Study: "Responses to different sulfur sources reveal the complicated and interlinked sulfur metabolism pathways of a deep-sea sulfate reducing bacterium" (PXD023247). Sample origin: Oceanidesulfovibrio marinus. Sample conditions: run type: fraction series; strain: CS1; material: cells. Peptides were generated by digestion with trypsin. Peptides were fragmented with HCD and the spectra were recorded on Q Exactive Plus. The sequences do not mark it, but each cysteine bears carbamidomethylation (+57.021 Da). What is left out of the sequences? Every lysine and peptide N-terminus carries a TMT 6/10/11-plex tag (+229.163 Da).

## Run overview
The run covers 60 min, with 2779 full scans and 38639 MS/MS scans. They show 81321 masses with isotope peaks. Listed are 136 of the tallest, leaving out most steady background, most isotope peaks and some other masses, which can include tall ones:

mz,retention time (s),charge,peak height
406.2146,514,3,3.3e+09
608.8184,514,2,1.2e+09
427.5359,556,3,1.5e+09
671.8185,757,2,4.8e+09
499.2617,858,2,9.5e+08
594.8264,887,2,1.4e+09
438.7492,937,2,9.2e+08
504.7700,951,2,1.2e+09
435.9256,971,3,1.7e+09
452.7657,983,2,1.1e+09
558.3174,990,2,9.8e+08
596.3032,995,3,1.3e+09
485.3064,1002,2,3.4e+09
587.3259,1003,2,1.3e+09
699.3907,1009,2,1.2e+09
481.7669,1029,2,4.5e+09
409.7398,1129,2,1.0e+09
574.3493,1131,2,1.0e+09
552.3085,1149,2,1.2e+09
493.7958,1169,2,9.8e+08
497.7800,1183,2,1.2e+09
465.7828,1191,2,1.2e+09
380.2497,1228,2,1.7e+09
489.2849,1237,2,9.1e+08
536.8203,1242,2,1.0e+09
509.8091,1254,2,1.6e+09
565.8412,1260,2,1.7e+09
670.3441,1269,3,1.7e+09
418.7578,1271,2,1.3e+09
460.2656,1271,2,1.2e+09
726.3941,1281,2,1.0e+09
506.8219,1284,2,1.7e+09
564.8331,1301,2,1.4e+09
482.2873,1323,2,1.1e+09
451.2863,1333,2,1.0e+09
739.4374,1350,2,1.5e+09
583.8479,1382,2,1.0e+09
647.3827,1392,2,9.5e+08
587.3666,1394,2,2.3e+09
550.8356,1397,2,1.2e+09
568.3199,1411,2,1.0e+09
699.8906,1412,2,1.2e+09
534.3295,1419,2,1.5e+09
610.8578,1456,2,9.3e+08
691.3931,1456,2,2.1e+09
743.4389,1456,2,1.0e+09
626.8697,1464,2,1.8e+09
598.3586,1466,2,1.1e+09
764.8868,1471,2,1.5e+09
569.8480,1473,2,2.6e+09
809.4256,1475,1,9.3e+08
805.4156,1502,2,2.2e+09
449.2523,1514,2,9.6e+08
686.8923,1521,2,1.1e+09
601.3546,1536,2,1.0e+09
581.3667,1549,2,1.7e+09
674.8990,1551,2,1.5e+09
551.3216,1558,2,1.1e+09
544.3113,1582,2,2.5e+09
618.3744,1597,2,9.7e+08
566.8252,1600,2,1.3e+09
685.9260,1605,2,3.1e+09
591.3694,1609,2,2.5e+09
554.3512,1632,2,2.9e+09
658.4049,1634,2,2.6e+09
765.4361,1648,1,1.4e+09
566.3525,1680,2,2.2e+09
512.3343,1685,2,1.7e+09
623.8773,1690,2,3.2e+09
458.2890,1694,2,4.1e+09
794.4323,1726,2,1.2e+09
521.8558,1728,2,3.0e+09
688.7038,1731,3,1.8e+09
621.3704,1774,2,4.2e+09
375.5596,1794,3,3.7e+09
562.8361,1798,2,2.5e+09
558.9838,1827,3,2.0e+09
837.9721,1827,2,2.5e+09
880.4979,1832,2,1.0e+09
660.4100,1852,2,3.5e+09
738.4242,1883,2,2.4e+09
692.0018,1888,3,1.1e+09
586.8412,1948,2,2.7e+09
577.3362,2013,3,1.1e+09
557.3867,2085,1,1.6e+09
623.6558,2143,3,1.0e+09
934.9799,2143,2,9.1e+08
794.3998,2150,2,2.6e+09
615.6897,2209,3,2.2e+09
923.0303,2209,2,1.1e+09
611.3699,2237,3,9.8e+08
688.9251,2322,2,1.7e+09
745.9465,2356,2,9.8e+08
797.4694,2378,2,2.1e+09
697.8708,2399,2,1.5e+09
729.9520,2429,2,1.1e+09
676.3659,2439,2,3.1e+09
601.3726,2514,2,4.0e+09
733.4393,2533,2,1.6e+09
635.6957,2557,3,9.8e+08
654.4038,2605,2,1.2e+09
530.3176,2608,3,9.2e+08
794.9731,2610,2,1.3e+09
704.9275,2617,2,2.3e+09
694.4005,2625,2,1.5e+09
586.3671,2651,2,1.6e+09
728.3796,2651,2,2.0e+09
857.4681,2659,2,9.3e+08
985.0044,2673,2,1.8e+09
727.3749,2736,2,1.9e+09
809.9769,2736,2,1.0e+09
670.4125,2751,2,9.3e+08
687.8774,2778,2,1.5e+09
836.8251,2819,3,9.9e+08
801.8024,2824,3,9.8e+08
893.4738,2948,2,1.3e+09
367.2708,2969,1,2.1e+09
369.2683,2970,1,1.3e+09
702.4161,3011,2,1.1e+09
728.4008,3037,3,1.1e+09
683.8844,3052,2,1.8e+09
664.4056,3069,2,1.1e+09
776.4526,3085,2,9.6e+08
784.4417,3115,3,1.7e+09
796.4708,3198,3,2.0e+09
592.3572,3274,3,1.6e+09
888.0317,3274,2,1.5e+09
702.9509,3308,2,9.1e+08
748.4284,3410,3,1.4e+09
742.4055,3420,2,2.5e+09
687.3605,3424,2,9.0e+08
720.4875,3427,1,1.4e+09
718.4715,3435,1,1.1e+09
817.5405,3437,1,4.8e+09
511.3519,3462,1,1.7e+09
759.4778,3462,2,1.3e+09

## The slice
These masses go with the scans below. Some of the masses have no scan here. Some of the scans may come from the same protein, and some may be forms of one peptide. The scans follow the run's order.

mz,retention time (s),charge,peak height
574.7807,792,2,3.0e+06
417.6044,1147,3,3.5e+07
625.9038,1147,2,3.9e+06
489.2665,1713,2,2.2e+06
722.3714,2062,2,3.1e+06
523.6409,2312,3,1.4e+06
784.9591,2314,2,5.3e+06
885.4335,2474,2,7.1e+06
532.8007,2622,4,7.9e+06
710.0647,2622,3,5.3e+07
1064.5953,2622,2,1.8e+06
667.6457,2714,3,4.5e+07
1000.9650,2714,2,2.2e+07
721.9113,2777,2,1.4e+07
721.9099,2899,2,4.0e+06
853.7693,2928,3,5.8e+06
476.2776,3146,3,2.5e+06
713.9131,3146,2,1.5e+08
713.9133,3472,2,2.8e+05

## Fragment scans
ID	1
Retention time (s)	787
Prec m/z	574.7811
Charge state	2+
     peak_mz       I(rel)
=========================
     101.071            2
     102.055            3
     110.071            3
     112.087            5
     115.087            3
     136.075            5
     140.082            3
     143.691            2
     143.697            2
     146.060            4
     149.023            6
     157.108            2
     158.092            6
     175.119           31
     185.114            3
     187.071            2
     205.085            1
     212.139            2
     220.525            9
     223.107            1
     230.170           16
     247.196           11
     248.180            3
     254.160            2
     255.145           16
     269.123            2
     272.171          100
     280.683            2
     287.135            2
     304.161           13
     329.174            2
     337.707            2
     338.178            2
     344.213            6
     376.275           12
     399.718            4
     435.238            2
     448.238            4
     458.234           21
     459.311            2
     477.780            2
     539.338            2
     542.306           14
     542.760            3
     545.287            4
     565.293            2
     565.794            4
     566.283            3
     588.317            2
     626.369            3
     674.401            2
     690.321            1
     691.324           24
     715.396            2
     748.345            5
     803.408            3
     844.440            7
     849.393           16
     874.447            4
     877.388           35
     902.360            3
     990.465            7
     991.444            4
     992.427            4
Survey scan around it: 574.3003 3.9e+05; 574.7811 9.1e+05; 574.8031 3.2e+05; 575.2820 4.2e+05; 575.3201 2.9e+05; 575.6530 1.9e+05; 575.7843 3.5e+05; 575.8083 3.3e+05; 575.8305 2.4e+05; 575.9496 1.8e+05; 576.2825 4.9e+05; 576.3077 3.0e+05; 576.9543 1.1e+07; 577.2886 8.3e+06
Assigned peaks: nothing assigned
Shortlist: none found

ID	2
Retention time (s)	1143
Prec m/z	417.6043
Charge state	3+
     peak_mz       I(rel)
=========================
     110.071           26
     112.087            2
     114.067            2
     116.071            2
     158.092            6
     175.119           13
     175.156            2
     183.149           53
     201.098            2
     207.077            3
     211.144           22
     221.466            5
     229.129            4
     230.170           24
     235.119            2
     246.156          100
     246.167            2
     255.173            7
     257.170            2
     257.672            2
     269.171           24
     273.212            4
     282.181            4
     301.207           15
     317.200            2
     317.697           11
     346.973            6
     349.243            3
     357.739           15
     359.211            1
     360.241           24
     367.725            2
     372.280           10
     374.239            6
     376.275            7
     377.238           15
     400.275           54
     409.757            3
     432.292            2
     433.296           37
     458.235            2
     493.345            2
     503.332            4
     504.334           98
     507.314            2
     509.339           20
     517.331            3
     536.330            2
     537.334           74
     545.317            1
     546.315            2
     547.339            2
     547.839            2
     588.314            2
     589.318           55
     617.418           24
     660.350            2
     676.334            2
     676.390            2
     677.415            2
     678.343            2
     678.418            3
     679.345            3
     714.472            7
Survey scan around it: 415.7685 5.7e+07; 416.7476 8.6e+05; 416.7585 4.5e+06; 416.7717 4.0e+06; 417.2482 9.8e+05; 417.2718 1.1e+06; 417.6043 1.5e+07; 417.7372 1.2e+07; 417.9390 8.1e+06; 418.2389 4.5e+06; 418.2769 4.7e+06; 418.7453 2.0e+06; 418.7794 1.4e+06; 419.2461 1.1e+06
Assigned peaks:
y1: 376.275
y2: 433.296
y3: 504.334
y4: 617.418
y5: 714.472
y5 2+: 357.739
b1: 301.207
b2: 400.275
b3: 537.334
b3 2+: 269.171
b4 2+: 317.697
b5 2+: 374.239
b6 2+: 409.757
a1: 273.212
a2: 372.280
a3: 509.339
internal PL-CO: 183.149
internal PL: 211.144
internal HP: 235.119
internal PLA: 282.181
imm H: 110.071
tag ion: 230.170
Shortlist:
  AVHPLAGK [0.99]
From: Alpha-D-glucose phosphate-specific phosphoglucomutase (E8L03_07770, A0ABX6NGV3)

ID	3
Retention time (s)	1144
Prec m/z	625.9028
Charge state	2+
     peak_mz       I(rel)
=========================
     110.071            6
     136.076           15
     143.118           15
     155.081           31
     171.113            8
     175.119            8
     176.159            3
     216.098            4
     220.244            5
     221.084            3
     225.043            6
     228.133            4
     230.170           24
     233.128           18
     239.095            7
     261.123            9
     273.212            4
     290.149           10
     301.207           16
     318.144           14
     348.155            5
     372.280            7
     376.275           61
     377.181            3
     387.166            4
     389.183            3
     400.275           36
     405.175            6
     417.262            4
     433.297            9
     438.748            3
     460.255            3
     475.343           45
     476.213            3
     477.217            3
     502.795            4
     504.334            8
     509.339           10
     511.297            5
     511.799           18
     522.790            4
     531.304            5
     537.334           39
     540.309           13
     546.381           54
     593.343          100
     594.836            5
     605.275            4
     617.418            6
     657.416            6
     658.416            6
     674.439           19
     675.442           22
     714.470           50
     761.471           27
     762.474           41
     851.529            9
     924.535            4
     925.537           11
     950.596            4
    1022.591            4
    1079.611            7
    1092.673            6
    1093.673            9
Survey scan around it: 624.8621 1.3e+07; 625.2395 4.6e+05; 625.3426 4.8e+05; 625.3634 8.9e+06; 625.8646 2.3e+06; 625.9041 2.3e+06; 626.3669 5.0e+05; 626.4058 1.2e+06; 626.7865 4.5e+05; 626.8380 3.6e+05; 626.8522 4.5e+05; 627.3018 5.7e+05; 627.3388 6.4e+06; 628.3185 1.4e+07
Same neutral mass as scan 2, in a different charge state and at about the same time. Recurring here: that scan's b1, b2, b3, y1, y2, y3, y4 and y5.
Assigned peaks:
y1: 376.275
y2: 433.297
y3: 504.334
y4: 617.418
y5: 714.470
y6: 851.529
y7: 950.596
b1: 301.207
b2: 400.275
b3: 537.334
a1: 273.212
a2: 372.280
a3: 509.339
imm H: 110.071
tag ion: 230.170
Shortlist:
  AVHPLAGK [0.99]
From: Alpha-D-glucose phosphate-specific phosphoglucomutase (E8L03_07770, A0ABX6NGV3)

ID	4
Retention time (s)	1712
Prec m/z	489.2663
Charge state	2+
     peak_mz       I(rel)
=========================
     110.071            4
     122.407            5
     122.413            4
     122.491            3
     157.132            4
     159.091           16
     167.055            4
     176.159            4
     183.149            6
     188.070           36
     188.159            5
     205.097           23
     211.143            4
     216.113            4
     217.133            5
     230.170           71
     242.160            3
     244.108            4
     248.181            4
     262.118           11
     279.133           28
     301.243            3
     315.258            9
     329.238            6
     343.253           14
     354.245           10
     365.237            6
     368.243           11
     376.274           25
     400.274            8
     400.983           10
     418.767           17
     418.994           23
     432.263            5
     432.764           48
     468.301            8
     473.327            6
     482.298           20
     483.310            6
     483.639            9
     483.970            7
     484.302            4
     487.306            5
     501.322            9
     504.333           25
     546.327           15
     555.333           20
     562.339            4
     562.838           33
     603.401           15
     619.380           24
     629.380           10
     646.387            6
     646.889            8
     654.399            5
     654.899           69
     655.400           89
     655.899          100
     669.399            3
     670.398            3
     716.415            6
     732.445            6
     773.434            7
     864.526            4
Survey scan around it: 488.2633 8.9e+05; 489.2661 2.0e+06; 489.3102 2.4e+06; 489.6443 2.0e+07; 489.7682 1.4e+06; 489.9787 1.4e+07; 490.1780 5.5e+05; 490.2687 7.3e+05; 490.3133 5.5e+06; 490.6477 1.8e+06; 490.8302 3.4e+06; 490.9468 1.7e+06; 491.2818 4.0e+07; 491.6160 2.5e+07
Assigned peaks:
y1: 205.097
y2: 262.118
b1: 329.238
b2: 400.274
b3: 501.322
b4: 629.380
b5: 716.415
b6: 773.434
y2-H2O: 244.108
b3-H2O: 483.310
a1: 301.243
a3: 473.327
imm W: 159.091
tag ion: 230.170
Shortlist:
  VATQSGW [0.85]
From: Alpha-D-glucose phosphate-specific phosphoglucomutase (E8L03_07770, A0ABX6NGV3)

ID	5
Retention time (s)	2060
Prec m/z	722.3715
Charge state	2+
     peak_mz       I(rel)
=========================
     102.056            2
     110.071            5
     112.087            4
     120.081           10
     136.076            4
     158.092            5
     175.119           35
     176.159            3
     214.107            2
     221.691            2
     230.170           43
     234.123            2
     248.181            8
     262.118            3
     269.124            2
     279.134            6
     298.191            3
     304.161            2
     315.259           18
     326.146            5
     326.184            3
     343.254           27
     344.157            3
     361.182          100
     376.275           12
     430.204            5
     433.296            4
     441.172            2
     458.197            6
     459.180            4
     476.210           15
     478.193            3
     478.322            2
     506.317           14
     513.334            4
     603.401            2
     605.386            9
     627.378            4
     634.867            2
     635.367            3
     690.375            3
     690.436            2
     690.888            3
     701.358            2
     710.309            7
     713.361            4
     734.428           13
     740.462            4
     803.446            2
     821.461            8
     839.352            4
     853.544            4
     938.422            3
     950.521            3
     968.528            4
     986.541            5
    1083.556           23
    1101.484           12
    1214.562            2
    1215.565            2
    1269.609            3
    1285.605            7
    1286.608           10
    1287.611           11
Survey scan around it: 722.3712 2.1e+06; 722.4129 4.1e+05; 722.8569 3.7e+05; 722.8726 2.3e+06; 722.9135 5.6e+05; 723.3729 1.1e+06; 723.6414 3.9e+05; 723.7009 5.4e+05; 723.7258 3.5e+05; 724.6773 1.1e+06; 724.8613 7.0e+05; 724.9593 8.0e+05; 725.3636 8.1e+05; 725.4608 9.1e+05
Assigned peaks:
y1: 175.119
y2: 304.161
y3: 361.182
y4: 476.210
y6: 710.309
y7: 839.352
y8: 938.422
y9: 1101.484
b1: 343.254
b2: 506.317
b3: 605.386
b4: 734.428
b5: 821.461
b6: 968.528
b7: 1083.556
b9: 1269.609
y1-NH3: 158.092
y3-NH3: 344.157
y4-H2O: 458.197
y4-NH3: 459.180
b5-H2O: 803.446
b6-H2O: 950.521
a1: 315.259
a2: 478.322
precursor-H2O 2+: 713.361
imm E: 102.056
imm R-NH3: 112.087
imm F: 120.081
imm Y: 136.076
tag ion: 230.170
Shortlist:
  IYVESFN(deam)GER [0.99]
From: Alpha-D-glucose phosphate-specific phosphoglucomutase (E8L03_07770, A0ABX6NGV3)

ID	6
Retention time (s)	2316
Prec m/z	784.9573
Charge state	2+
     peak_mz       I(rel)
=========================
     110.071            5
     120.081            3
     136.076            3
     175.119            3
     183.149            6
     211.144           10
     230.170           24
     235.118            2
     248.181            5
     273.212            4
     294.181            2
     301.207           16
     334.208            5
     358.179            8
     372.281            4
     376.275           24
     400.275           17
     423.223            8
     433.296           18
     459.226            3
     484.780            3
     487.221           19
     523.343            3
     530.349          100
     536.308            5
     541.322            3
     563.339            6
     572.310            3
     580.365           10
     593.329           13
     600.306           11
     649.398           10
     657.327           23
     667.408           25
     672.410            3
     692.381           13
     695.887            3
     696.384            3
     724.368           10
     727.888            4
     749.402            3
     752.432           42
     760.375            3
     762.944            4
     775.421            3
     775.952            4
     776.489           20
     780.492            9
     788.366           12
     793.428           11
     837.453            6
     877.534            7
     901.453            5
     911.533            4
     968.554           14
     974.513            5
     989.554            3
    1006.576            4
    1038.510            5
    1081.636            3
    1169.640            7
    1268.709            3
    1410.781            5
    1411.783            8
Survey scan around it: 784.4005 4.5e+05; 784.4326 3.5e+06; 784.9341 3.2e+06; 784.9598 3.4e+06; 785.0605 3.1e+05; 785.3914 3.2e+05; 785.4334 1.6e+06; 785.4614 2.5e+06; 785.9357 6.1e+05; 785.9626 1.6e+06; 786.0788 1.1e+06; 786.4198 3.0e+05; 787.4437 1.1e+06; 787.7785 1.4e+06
Assigned peaks:
y1: 376.275
y2: 523.343
y3: 580.365
y5: 776.489
y6: 877.534
y7: 1006.576
y8: 1169.640
y9: 1268.709
b1: 301.207
b2: 400.275
b3: 563.339
b4: 692.381
b5: 793.428
b7: 989.554
b5-H2O: 775.421
a1: 273.212
a2: 372.281
precursor-H2O 2+: 775.952
imm F: 120.081
imm Y: 136.076
tag ion: 230.170
Shortlist:
  AVYETPVGFK [0.99]
From: Alpha-D-glucose phosphate-specific phosphoglucomutase (E8L03_07770, A0ABX6NGV3)

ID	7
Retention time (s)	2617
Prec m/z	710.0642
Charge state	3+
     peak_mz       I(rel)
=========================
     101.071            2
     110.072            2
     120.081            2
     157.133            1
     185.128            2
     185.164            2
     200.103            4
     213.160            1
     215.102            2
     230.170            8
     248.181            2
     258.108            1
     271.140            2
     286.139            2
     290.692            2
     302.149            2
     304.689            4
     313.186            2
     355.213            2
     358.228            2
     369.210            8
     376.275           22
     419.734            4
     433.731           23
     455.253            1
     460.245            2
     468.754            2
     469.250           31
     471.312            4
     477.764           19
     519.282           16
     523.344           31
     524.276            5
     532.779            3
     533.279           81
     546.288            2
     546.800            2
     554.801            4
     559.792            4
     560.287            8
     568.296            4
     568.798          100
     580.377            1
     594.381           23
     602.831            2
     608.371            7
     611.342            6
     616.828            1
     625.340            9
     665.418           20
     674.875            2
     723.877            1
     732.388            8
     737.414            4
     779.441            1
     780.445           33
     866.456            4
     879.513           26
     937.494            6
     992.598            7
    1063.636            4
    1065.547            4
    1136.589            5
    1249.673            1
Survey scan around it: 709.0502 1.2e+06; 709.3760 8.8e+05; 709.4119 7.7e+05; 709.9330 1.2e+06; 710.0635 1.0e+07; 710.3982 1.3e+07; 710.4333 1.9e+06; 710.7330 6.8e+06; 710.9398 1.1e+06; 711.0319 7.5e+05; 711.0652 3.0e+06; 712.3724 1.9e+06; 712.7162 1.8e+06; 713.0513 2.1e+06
Assigned peaks:
y1: 376.275
y2: 523.344
y3: 594.381
y4: 665.418
y5: 780.445
y6: 879.513
y7: 992.598
y8: 1063.636
b1: 358.228
b2: 471.312
b3: 608.371
b3 2+: 304.689
b4: 737.414
b4 2+: 369.210
b5: 866.456
b5 2+: 433.731
b6: 937.494
b6 2+: 469.250
b7: 1065.547
b7 2+: 533.279
b8: 1136.589
b8 2+: 568.798
b9: 1249.673
b9 2+: 625.340
b10 2+: 674.875
b11 2+: 732.388
b6-H2O 2+: 460.245
b7-H2O 2+: 524.276
b8-H2O 2+: 559.792
b8-NH3 2+: 560.287
b9-NH3 2+: 616.828
b11-NH3 2+: 723.877
a3: 580.377
internal AI-CO: 157.133
internal AI: 185.128
internal IV-CO: 185.164
internal AQ: 200.103
internal IV: 213.160
internal VD: 215.102
internal DAA: 258.108
internal AQA: 271.140
internal VDA: 286.139
internal QAI: 313.186
imm Q: 101.071
imm H: 110.072
imm F: 120.081
tag ion: 230.170
Shortlist:
  QLHEEAQAIVDAAFK [0.99]
From: Alpha-D-glucose phosphate-specific phosphoglucomutase (E8L03_07770, A0ABX6NGV3)

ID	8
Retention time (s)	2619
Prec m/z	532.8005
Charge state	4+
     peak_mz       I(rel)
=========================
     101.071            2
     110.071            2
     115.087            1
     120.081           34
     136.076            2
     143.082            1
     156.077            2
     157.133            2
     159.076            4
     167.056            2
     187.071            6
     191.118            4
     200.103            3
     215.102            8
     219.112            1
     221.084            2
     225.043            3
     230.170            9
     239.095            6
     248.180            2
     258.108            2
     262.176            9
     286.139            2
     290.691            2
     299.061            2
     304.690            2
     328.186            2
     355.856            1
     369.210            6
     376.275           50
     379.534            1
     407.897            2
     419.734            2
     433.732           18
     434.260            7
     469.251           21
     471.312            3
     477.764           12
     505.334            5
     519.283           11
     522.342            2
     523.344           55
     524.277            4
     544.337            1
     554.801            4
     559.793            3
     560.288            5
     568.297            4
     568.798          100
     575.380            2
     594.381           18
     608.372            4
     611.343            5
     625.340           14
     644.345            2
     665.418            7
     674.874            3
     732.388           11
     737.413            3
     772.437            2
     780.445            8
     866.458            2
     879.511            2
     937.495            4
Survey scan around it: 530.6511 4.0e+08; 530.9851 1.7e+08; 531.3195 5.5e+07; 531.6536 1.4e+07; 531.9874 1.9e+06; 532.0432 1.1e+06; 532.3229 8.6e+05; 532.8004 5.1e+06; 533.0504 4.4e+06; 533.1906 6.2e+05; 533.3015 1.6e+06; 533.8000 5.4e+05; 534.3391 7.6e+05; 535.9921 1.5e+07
Same neutral mass as scan 7, in a different charge state and at about the same time. Shared peaks include that scan's b10 2+, b11 2+, y1, y2, y3, y4, y5 and y6.
Assigned peaks:
y1: 376.275
y2: 523.344
y2 2+: 262.176
y3: 594.381
y4: 665.418
y5: 780.445
y6: 879.511
b2: 471.312
b3: 608.372
b3 2+: 304.690
b4: 737.413
b4 2+: 369.210
b5: 866.458
b5 2+: 433.732
b6: 937.495
b6 2+: 469.251
b8 2+: 568.798
b9 2+: 625.340
b10 2+: 674.874
b11 2+: 732.388
y2-H2O: 505.334
b7-H2O 2+: 524.277
b8-H2O 2+: 559.793
b8-NH3 2+: 560.288
internal AA-CO: 115.087
internal AA: 143.082
internal DA-CO: 159.076
internal DA: 187.071
internal AF-CO: 191.118
internal AQ: 200.103
internal VD: 215.102
internal AF: 219.112
internal DAA: 258.108
internal VDA: 286.139
internal IVD: 328.186
imm Q: 101.071
imm H: 110.071
imm F: 120.081
tag ion: 230.170
Shortlist:
  QLHEEAQAIVDAAFK [0.99]
From: Alpha-D-glucose phosphate-specific phosphoglucomutase (E8L03_07770, A0ABX6NGV3)

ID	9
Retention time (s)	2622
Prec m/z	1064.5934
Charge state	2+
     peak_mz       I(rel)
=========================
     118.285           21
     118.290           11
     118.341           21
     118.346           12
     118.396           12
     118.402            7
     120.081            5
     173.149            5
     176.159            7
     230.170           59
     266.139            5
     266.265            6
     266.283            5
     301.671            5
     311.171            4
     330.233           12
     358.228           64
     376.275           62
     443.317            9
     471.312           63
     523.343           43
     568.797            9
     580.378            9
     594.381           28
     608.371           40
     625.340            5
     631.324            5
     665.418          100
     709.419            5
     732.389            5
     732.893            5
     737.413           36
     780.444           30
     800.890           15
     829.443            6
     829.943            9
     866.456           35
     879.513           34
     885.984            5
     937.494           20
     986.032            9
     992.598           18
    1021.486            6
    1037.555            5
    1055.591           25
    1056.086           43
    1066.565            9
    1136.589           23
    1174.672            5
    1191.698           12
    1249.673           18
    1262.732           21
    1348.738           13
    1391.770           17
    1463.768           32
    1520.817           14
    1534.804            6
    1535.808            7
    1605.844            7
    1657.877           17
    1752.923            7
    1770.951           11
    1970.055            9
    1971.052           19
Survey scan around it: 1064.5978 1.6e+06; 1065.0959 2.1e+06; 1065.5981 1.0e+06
Same neutral mass as scan 8, at another charge and at about the same time. Shared peaks include scan 8's b9 2+, b11 2+, y1, y2, y3, y4, y5 and y6.
Assigned peaks:
y1: 376.275
y2: 523.343
y3: 594.381
y4: 665.418
y5: 780.444
y6: 879.513
y7: 992.598
y9: 1191.698
y10: 1262.732
y11: 1391.770
y12: 1520.817
y13: 1657.877
y13 2+: 829.443
y14: 1770.951
y14 2+: 885.984
b1: 358.228
b2: 471.312
b3: 608.371
b4: 737.413
b5: 866.456
b6: 937.494
b8: 1136.589
b8 2+: 568.797
b9: 1249.673
b9 2+: 625.340
b10: 1348.738
b11: 1463.768
b11 2+: 732.389
b12: 1534.804
b13: 1605.844
b14: 1752.923
y9-NH3: 1174.672
a1: 330.233
a2: 443.317
a3: 580.378
a4: 709.419
precursor-H2O 2+: 1055.591
precursor-NH3 2+: 1056.086
imm F: 120.081
tag ion: 230.170
b11 2+ 13C: 732.893
y13 2+ 13C: 829.943
b12 13C: 1535.808
Shortlist:
  QLHEEAQAIVDAAFK [0.99]
From: Alpha-D-glucose phosphate-specific phosphoglucomutase (E8L03_07770, A0ABX6NGV3)

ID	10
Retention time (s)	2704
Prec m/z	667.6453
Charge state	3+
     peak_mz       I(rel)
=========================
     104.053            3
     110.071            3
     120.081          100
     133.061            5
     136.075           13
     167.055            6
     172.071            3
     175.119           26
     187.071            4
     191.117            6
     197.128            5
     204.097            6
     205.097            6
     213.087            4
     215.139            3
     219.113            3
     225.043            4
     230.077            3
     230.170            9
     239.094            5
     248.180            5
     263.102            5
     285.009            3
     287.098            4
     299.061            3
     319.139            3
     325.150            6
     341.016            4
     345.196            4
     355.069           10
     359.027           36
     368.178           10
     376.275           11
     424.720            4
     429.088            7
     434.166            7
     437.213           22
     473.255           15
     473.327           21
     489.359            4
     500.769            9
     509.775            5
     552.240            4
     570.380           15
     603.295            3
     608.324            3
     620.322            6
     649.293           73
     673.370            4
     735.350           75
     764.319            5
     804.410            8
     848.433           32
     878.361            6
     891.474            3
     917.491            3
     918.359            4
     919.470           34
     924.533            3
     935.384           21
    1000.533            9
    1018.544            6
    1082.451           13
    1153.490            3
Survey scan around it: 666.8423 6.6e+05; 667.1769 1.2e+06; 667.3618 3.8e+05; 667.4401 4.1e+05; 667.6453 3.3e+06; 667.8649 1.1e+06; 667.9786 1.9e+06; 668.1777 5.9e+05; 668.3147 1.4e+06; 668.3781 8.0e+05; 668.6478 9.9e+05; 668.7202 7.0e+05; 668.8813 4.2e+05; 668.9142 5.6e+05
Assigned peaks:
y1: 175.119
y3: 437.213
y3 2+: 219.113
y4: 552.240
y5: 649.293
y5 2+: 325.150
y6: 764.319
y7: 878.361
y8: 935.384
y9: 1082.451
y10: 1153.490
b1: 345.196
b2: 473.255
b3: 620.322
b4: 735.350
b5: 848.433
b6: 919.470
y8-NH3: 918.359
b3-NH3: 603.295
a6: 891.474
internal GN: 172.071
internal FG: 205.097
internal DP: 213.087
internal ND: 230.077
internal FD: 263.102
internal GND: 287.098
internal FGN: 319.139
internal FGND: 434.166
imm F: 120.081
tag ion: 230.170
Shortlist:
  DQFDLAFGNDPDFDR [0.99]
From: Alpha-D-glucose phosphate-specific phosphoglucomutase (E8L03_07770, A0ABX6NGV3)

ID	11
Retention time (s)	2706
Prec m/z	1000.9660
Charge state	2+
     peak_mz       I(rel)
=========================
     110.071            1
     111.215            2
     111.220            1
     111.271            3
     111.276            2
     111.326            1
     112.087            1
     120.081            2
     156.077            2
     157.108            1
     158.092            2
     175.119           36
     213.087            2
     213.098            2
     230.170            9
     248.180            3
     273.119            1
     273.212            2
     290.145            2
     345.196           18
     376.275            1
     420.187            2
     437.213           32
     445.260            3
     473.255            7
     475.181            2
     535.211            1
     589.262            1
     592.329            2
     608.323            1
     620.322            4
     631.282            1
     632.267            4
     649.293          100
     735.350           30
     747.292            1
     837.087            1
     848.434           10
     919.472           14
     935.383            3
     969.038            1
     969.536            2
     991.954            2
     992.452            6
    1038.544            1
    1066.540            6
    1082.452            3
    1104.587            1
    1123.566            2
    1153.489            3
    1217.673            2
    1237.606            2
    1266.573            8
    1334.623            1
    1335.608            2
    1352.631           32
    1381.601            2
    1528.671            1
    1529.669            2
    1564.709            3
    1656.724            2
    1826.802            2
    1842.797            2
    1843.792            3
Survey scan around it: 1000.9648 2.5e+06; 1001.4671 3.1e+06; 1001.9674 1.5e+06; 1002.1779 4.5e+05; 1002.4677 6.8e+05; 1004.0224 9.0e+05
The same neutral mass as scan 10, in a different charge state and at about the same time. Shared peaks include scan 10's b5, b6, y1, y3, y5, y8, y9 and y10.
Assigned peaks:
y1: 175.119
y2: 290.145
y3: 437.213
y5: 649.293
y8: 935.383
y9: 1082.452
y10: 1153.489
y11: 1266.573
y12: 1381.601
y13: 1528.671
y14: 1656.724
b1: 345.196
b2: 473.255
b3: 620.322
b4: 735.350
b5: 848.434
b6: 919.472
b7: 1066.540
b8: 1123.566
b9: 1237.606
b10: 1352.631
b12: 1564.709
b14: 1826.802
y1-H2O: 157.108
y1-NH3: 158.092
y2-NH3: 273.119
y3-NH3: 420.187
y4-NH3: 535.211
y5-H2O: 631.282
y5-NH3: 632.267
y6-NH3: 747.292
b10-H2O: 1334.623
b10-NH3: 1335.608
a2: 445.260
a3: 592.329
a7: 1038.544
precursor-H2O 2+: 991.954
precursor-NH3 2+: 992.452
internal DP: 213.087
internal DPDF: 475.181
imm R-NH3: 112.087
imm F: 120.081
tag ion: 230.170
y13 13C: 1529.669
Shortlist:
  DQFDLAFGNDPDFDR [0.99]
From: Alpha-D-glucose phosphate-specific phosphoglucomutase (E8L03_07770, A0ABX6NGV3)

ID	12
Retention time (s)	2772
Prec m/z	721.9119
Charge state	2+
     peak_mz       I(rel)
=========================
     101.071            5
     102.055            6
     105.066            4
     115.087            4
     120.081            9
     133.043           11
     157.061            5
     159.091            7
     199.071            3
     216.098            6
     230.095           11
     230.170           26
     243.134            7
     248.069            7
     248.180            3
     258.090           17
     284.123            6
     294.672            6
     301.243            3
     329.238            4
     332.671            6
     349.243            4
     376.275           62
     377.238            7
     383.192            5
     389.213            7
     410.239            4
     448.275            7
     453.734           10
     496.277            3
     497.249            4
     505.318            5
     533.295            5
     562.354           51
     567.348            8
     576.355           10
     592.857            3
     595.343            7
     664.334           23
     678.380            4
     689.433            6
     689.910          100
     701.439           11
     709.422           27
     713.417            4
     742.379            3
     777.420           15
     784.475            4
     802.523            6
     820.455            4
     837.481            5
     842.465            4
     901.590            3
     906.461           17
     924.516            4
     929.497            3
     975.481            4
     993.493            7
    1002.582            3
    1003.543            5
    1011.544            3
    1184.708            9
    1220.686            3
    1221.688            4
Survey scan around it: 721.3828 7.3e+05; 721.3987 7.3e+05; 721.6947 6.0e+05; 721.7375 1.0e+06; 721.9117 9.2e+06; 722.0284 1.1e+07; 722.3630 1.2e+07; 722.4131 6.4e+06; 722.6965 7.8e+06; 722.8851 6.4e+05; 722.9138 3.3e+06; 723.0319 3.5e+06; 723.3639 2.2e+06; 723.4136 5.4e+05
Assigned peaks:
y1: 376.275
y4: 701.439
b1: 377.238
b2: 448.275
b3: 595.343
b4: 742.379
y5-CH4SO: 784.475
y7-CH4SO: 1002.582
b4-CH4SO: 678.380
b7-CH4SO: 1003.543
a1: 349.243
a3: 567.348
precursor-CH4SO 2+: 689.910
imm F: 120.081
tag ion: 230.170
Shortlist:
  FAFM(ox)PLDK [0.99]
From: Alpha-D-glucose phosphate-specific phosphoglucomutase (E8L03_07770, A0ABX6NGV3)
Probably mixed in: VM(ox)GMLESCSSQFWK/3 at m/z 722.03, with b3 533.295, y2 562.354, b4 664.334, y3 709.422, b5 777.420, y4 837.481, b6 906.461, y5 924.516, b7 993.493, y6 1011.544

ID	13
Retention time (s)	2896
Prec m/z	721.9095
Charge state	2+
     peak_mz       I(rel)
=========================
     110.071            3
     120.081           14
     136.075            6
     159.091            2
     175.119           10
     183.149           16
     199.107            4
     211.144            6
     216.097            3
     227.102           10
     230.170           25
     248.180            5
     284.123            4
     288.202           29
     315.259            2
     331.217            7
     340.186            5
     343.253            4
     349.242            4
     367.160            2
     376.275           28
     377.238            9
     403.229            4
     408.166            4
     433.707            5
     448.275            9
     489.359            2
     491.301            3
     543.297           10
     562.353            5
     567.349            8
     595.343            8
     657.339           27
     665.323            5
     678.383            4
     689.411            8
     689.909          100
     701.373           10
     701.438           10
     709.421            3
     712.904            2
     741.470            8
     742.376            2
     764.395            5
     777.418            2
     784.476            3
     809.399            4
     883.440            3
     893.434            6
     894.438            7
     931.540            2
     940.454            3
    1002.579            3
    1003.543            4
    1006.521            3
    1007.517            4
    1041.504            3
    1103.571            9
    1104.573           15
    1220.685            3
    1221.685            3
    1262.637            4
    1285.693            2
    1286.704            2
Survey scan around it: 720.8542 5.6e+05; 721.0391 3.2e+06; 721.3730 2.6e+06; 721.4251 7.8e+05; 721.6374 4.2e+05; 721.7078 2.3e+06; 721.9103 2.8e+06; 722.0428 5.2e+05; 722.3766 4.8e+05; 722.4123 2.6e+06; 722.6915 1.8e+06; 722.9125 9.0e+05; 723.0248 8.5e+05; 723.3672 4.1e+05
The same precursor as scan 12, but 2 min later. Recurring here: scan 12's b1, b2, b3, b4, y1 and y4.
Assigned peaks:
y1: 376.275
y2: 491.301
y4: 701.438
b1: 377.238
b2: 448.275
b3: 595.343
b4: 742.376
y5-CH4SO: 784.476
y6-CH4SO: 931.540
y7-CH4SO: 1002.579
b4-CH4SO: 678.383
b7-CH4SO: 1003.543
a1: 349.242
a3: 567.349
precursor-CH4SO 2+: 689.909
precursor-H2O 2+: 712.904
imm F: 120.081
tag ion: 230.170
Shortlist:
  FAFM(ox)PLDK [0.99]
From: Alpha-D-glucose phosphate-specific phosphoglucomutase (E8L03_07770, A0ABX6NGV3)

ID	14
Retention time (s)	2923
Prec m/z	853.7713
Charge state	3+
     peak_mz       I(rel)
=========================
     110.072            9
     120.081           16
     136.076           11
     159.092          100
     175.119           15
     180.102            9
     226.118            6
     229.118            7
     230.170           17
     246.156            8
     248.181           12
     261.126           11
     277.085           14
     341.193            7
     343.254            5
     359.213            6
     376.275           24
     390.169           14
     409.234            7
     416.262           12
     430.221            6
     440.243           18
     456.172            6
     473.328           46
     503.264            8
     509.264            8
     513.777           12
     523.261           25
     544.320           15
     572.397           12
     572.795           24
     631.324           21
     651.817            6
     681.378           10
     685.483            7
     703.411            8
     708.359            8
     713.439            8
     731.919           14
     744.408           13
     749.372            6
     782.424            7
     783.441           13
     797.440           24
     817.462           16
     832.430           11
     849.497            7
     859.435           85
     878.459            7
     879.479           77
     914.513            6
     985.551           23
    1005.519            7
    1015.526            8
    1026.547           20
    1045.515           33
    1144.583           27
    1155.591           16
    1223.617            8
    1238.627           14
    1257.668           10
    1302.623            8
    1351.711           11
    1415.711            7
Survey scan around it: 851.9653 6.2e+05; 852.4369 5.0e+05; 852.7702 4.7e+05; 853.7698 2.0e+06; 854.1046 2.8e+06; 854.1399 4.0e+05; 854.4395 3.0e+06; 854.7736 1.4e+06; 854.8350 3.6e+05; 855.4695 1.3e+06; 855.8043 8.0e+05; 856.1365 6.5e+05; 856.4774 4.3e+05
Assigned peaks:
y1: 175.119
y2: 246.156
y4: 416.262
y5: 544.320
y6: 681.378
y6 2+: 341.193
y7: 782.424
y8: 879.479
y8 2+: 440.243
y9: 1026.547
y9 2+: 513.777
y10: 1155.591
y11: 1302.623
y11 2+: 651.817
y12: 1415.711
y12 2+: 708.359
b1: 359.213
b3: 503.264
b4: 631.324
b5: 744.408
b6: 859.435
b7: 1045.515
b8: 1144.583
b9: 1257.668
y11-CH4SO: 1238.627
y12-CH4SO: 1351.711
y13-NH3 2+: 749.372
precursor-CH4SO 3+: 832.430
internal LD: 229.118
internal LM(ox): 261.126
internal M(ox)E: 277.085
internal LM(ox)E: 390.169
imm H: 110.072
imm F: 120.081
imm W: 159.092
tag ion: 230.170
Shortlist:
  ESGQLDWVLM(ox)EFPTHQGIAR [0.99]
From: 1,4-alpha-glucan branching enzyme GlgB (glgB, A0A6P1ZLC7)

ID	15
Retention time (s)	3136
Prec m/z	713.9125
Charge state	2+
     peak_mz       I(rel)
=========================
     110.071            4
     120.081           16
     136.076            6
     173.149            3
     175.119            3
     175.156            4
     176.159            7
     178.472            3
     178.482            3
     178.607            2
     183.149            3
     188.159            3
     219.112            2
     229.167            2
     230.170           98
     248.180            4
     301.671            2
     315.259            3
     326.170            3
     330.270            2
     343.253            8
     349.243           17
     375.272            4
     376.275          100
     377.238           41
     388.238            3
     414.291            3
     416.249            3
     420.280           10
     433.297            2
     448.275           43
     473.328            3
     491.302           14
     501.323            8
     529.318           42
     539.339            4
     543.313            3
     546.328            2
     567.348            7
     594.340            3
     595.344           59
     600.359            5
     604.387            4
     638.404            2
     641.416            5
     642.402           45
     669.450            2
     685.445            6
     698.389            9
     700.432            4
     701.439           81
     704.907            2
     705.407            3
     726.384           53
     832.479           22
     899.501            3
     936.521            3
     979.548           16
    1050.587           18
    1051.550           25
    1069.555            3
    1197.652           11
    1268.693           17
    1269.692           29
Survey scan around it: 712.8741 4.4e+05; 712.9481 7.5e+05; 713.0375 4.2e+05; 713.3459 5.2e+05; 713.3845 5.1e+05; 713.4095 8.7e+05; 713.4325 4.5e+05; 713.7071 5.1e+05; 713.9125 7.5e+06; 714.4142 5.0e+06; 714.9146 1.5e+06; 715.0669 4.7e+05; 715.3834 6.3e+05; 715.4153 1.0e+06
Compared with scan 13, this peptide measures about 15.99 Da lighter. The peaks in common include scan 13's b1, b2, b3, y1, y2 and y4. Shifted by that mass: scan 13's b4 to 726.384.
Assigned peaks:
y1: 376.275
y2: 491.302
y3: 604.387
y4: 701.439
y5: 832.479
y6: 979.548
y7: 1050.587
b1: 377.238
b2: 448.275
b3: 595.344
b4: 726.384
b6: 936.521
b7: 1051.550
a1: 349.243
a2: 420.280
a3: 567.348
a4: 698.389
precursor-H2O 2+: 704.907
internal AF: 219.112
internal PLD: 326.170
imm F: 120.081
tag ion: 230.170
precursor-H2O 2+ 13C: 705.407
Shortlist:
  FAFMPLDK [0.99]
From: Alpha-D-glucose phosphate-specific phosphoglucomutase (E8L03_07770, A0ABX6NGV3)

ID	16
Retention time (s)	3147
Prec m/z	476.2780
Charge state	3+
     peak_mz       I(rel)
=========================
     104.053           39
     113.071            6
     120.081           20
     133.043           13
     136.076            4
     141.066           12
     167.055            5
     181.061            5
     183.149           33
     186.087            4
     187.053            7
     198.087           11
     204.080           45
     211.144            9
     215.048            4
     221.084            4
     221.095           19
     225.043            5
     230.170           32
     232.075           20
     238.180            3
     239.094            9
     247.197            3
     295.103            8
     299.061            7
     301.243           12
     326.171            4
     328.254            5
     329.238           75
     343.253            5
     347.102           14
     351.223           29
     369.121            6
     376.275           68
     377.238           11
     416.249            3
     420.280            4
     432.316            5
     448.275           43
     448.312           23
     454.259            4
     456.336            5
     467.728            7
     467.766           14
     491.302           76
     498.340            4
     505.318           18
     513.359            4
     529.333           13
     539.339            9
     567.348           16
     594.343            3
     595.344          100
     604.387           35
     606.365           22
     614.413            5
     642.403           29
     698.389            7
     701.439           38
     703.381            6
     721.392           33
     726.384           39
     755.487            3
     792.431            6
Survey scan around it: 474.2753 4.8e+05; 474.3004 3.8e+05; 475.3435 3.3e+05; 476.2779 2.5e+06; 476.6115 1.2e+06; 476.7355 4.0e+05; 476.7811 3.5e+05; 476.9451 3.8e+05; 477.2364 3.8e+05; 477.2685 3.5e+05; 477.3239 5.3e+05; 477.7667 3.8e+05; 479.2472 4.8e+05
Same neutral mass as scan 15, at another charge and at about the same time. Shared peaks include scan 15's b1, b2, b3, b4, y1, y2, y3 and y4.
Assigned peaks:
y1: 376.275
y2: 491.302
y3: 604.387
y4: 701.439
y4 2+: 351.223
b1: 377.238
b2: 448.275
b3: 595.344
b4: 726.384
a2: 420.280
a3: 567.348
a4: 698.389
internal PL-CO: 183.149
internal PL: 211.144
internal PLD: 326.171
imm M: 104.053
imm F: 120.081
tag ion: 230.170
Shortlist:
  FAFMPLDK [0.99]
From: Alpha-D-glucose phosphate-specific phosphoglucomutase (E8L03_07770, A0ABX6NGV3)

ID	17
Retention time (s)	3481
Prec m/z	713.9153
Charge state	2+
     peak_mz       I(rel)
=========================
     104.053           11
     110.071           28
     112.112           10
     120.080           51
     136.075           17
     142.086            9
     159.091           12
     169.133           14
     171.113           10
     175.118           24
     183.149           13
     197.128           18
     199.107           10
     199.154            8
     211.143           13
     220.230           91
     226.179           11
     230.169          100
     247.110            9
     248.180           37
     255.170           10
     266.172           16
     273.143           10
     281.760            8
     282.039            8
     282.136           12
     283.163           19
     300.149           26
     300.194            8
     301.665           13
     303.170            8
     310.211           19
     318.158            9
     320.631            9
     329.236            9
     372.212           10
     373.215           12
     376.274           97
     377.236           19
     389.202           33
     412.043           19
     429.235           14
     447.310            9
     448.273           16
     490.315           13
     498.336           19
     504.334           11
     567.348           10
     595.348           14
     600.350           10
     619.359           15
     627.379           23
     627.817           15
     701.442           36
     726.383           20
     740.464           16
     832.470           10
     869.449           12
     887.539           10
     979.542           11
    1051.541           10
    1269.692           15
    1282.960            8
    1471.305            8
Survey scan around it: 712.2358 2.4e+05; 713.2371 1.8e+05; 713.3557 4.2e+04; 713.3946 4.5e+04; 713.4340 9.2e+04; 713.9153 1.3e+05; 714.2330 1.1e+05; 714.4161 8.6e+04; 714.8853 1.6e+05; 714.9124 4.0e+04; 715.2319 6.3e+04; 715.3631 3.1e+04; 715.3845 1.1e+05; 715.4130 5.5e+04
The same neutral mass as scan 16, at another charge, but 6 min later. The peaks in common include that scan's b1, b2, b3, b4, y1 and y4.
Assigned peaks:
y1: 376.274
y4: 701.442
y5: 832.470
y6: 979.542
b1: 377.236
b2: 448.273
b3: 595.348
b4: 726.383
b7: 1051.541
a3: 567.348
imm M: 104.053
imm F: 120.080
tag ion: 230.169
Shortlist:
  FAFMPLDK [0.98]
From: Alpha-D-glucose phosphate-specific phosphoglucomutase (E8L03_07770, A0ABX6NGV3)

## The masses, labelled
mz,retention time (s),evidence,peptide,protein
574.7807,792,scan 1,unlabelled,-
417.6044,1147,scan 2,AVHPLAGK,Alpha-D-glucose phosphate-specific phosphoglucomutase (A0ABX6NGV3)
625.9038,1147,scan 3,AVHPLAGK,Alpha-D-glucose phosphate-specific phosphoglucomutase (A0ABX6NGV3)
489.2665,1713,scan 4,VATQSGW,Alpha-D-glucose phosphate-specific phosphoglucomutase (A0ABX6NGV3)
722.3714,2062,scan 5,IYVESFN(deam)GER,Alpha-D-glucose phosphate-specific phosphoglucomutase (A0ABX6NGV3)
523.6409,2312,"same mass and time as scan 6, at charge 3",AVYETPVGFK,Alpha-D-glucose phosphate-specific phosphoglucomutase (A0ABX6NGV3)
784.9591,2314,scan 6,AVYETPVGFK,Alpha-D-glucose phosphate-specific phosphoglucomutase (A0ABX6NGV3)
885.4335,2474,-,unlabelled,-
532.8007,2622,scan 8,QLHEEAQAIVDAAFK,Alpha-D-glucose phosphate-specific phosphoglucomutase (A0ABX6NGV3)
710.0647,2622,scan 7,QLHEEAQAIVDAAFK,Alpha-D-glucose phosphate-specific phosphoglucomutase (A0ABX6NGV3)
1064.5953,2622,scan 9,QLHEEAQAIVDAAFK,Alpha-D-glucose phosphate-specific phosphoglucomutase (A0ABX6NGV3)
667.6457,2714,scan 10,DQFDLAFGNDPDFDR,Alpha-D-glucose phosphate-specific phosphoglucomutase (A0ABX6NGV3)
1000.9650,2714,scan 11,DQFDLAFGNDPDFDR,Alpha-D-glucose phosphate-specific phosphoglucomutase (A0ABX6NGV3)
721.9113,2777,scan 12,FAFM(ox)PLDK,Alpha-D-glucose phosphate-specific phosphoglucomutase (A0ABX6NGV3)
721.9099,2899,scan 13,FAFM(ox)PLDK,Alpha-D-glucose phosphate-specific phosphoglucomutase (A0ABX6NGV3)
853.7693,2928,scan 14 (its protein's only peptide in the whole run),ESGQLDWVLM(ox)EFPTHQGIAR,glgB (rests on one peptide)
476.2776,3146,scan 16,FAFMPLDK,Alpha-D-glucose phosphate-specific phosphoglucomutase (A0ABX6NGV3)
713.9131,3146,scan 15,FAFMPLDK,Alpha-D-glucose phosphate-specific phosphoglucomutase (A0ABX6NGV3)
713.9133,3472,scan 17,FAFMPLDK,Alpha-D-glucose phosphate-specific phosphoglucomutase (A0ABX6NGV3)

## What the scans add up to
- Scans 2, 3, 4, 5, 6, 7, 8, 9, 10, 11, 12, 13, 15, 16 and 17: 7 peptides of Alpha-D-glucose phosphate-specific phosphoglucomutase (E8L03_07770, A0ABX6NGV3). These scans cover residues 2-9, 267-274, 296-310, 366-375, 498-504, 518-527 and 531-545 of its 549 residues.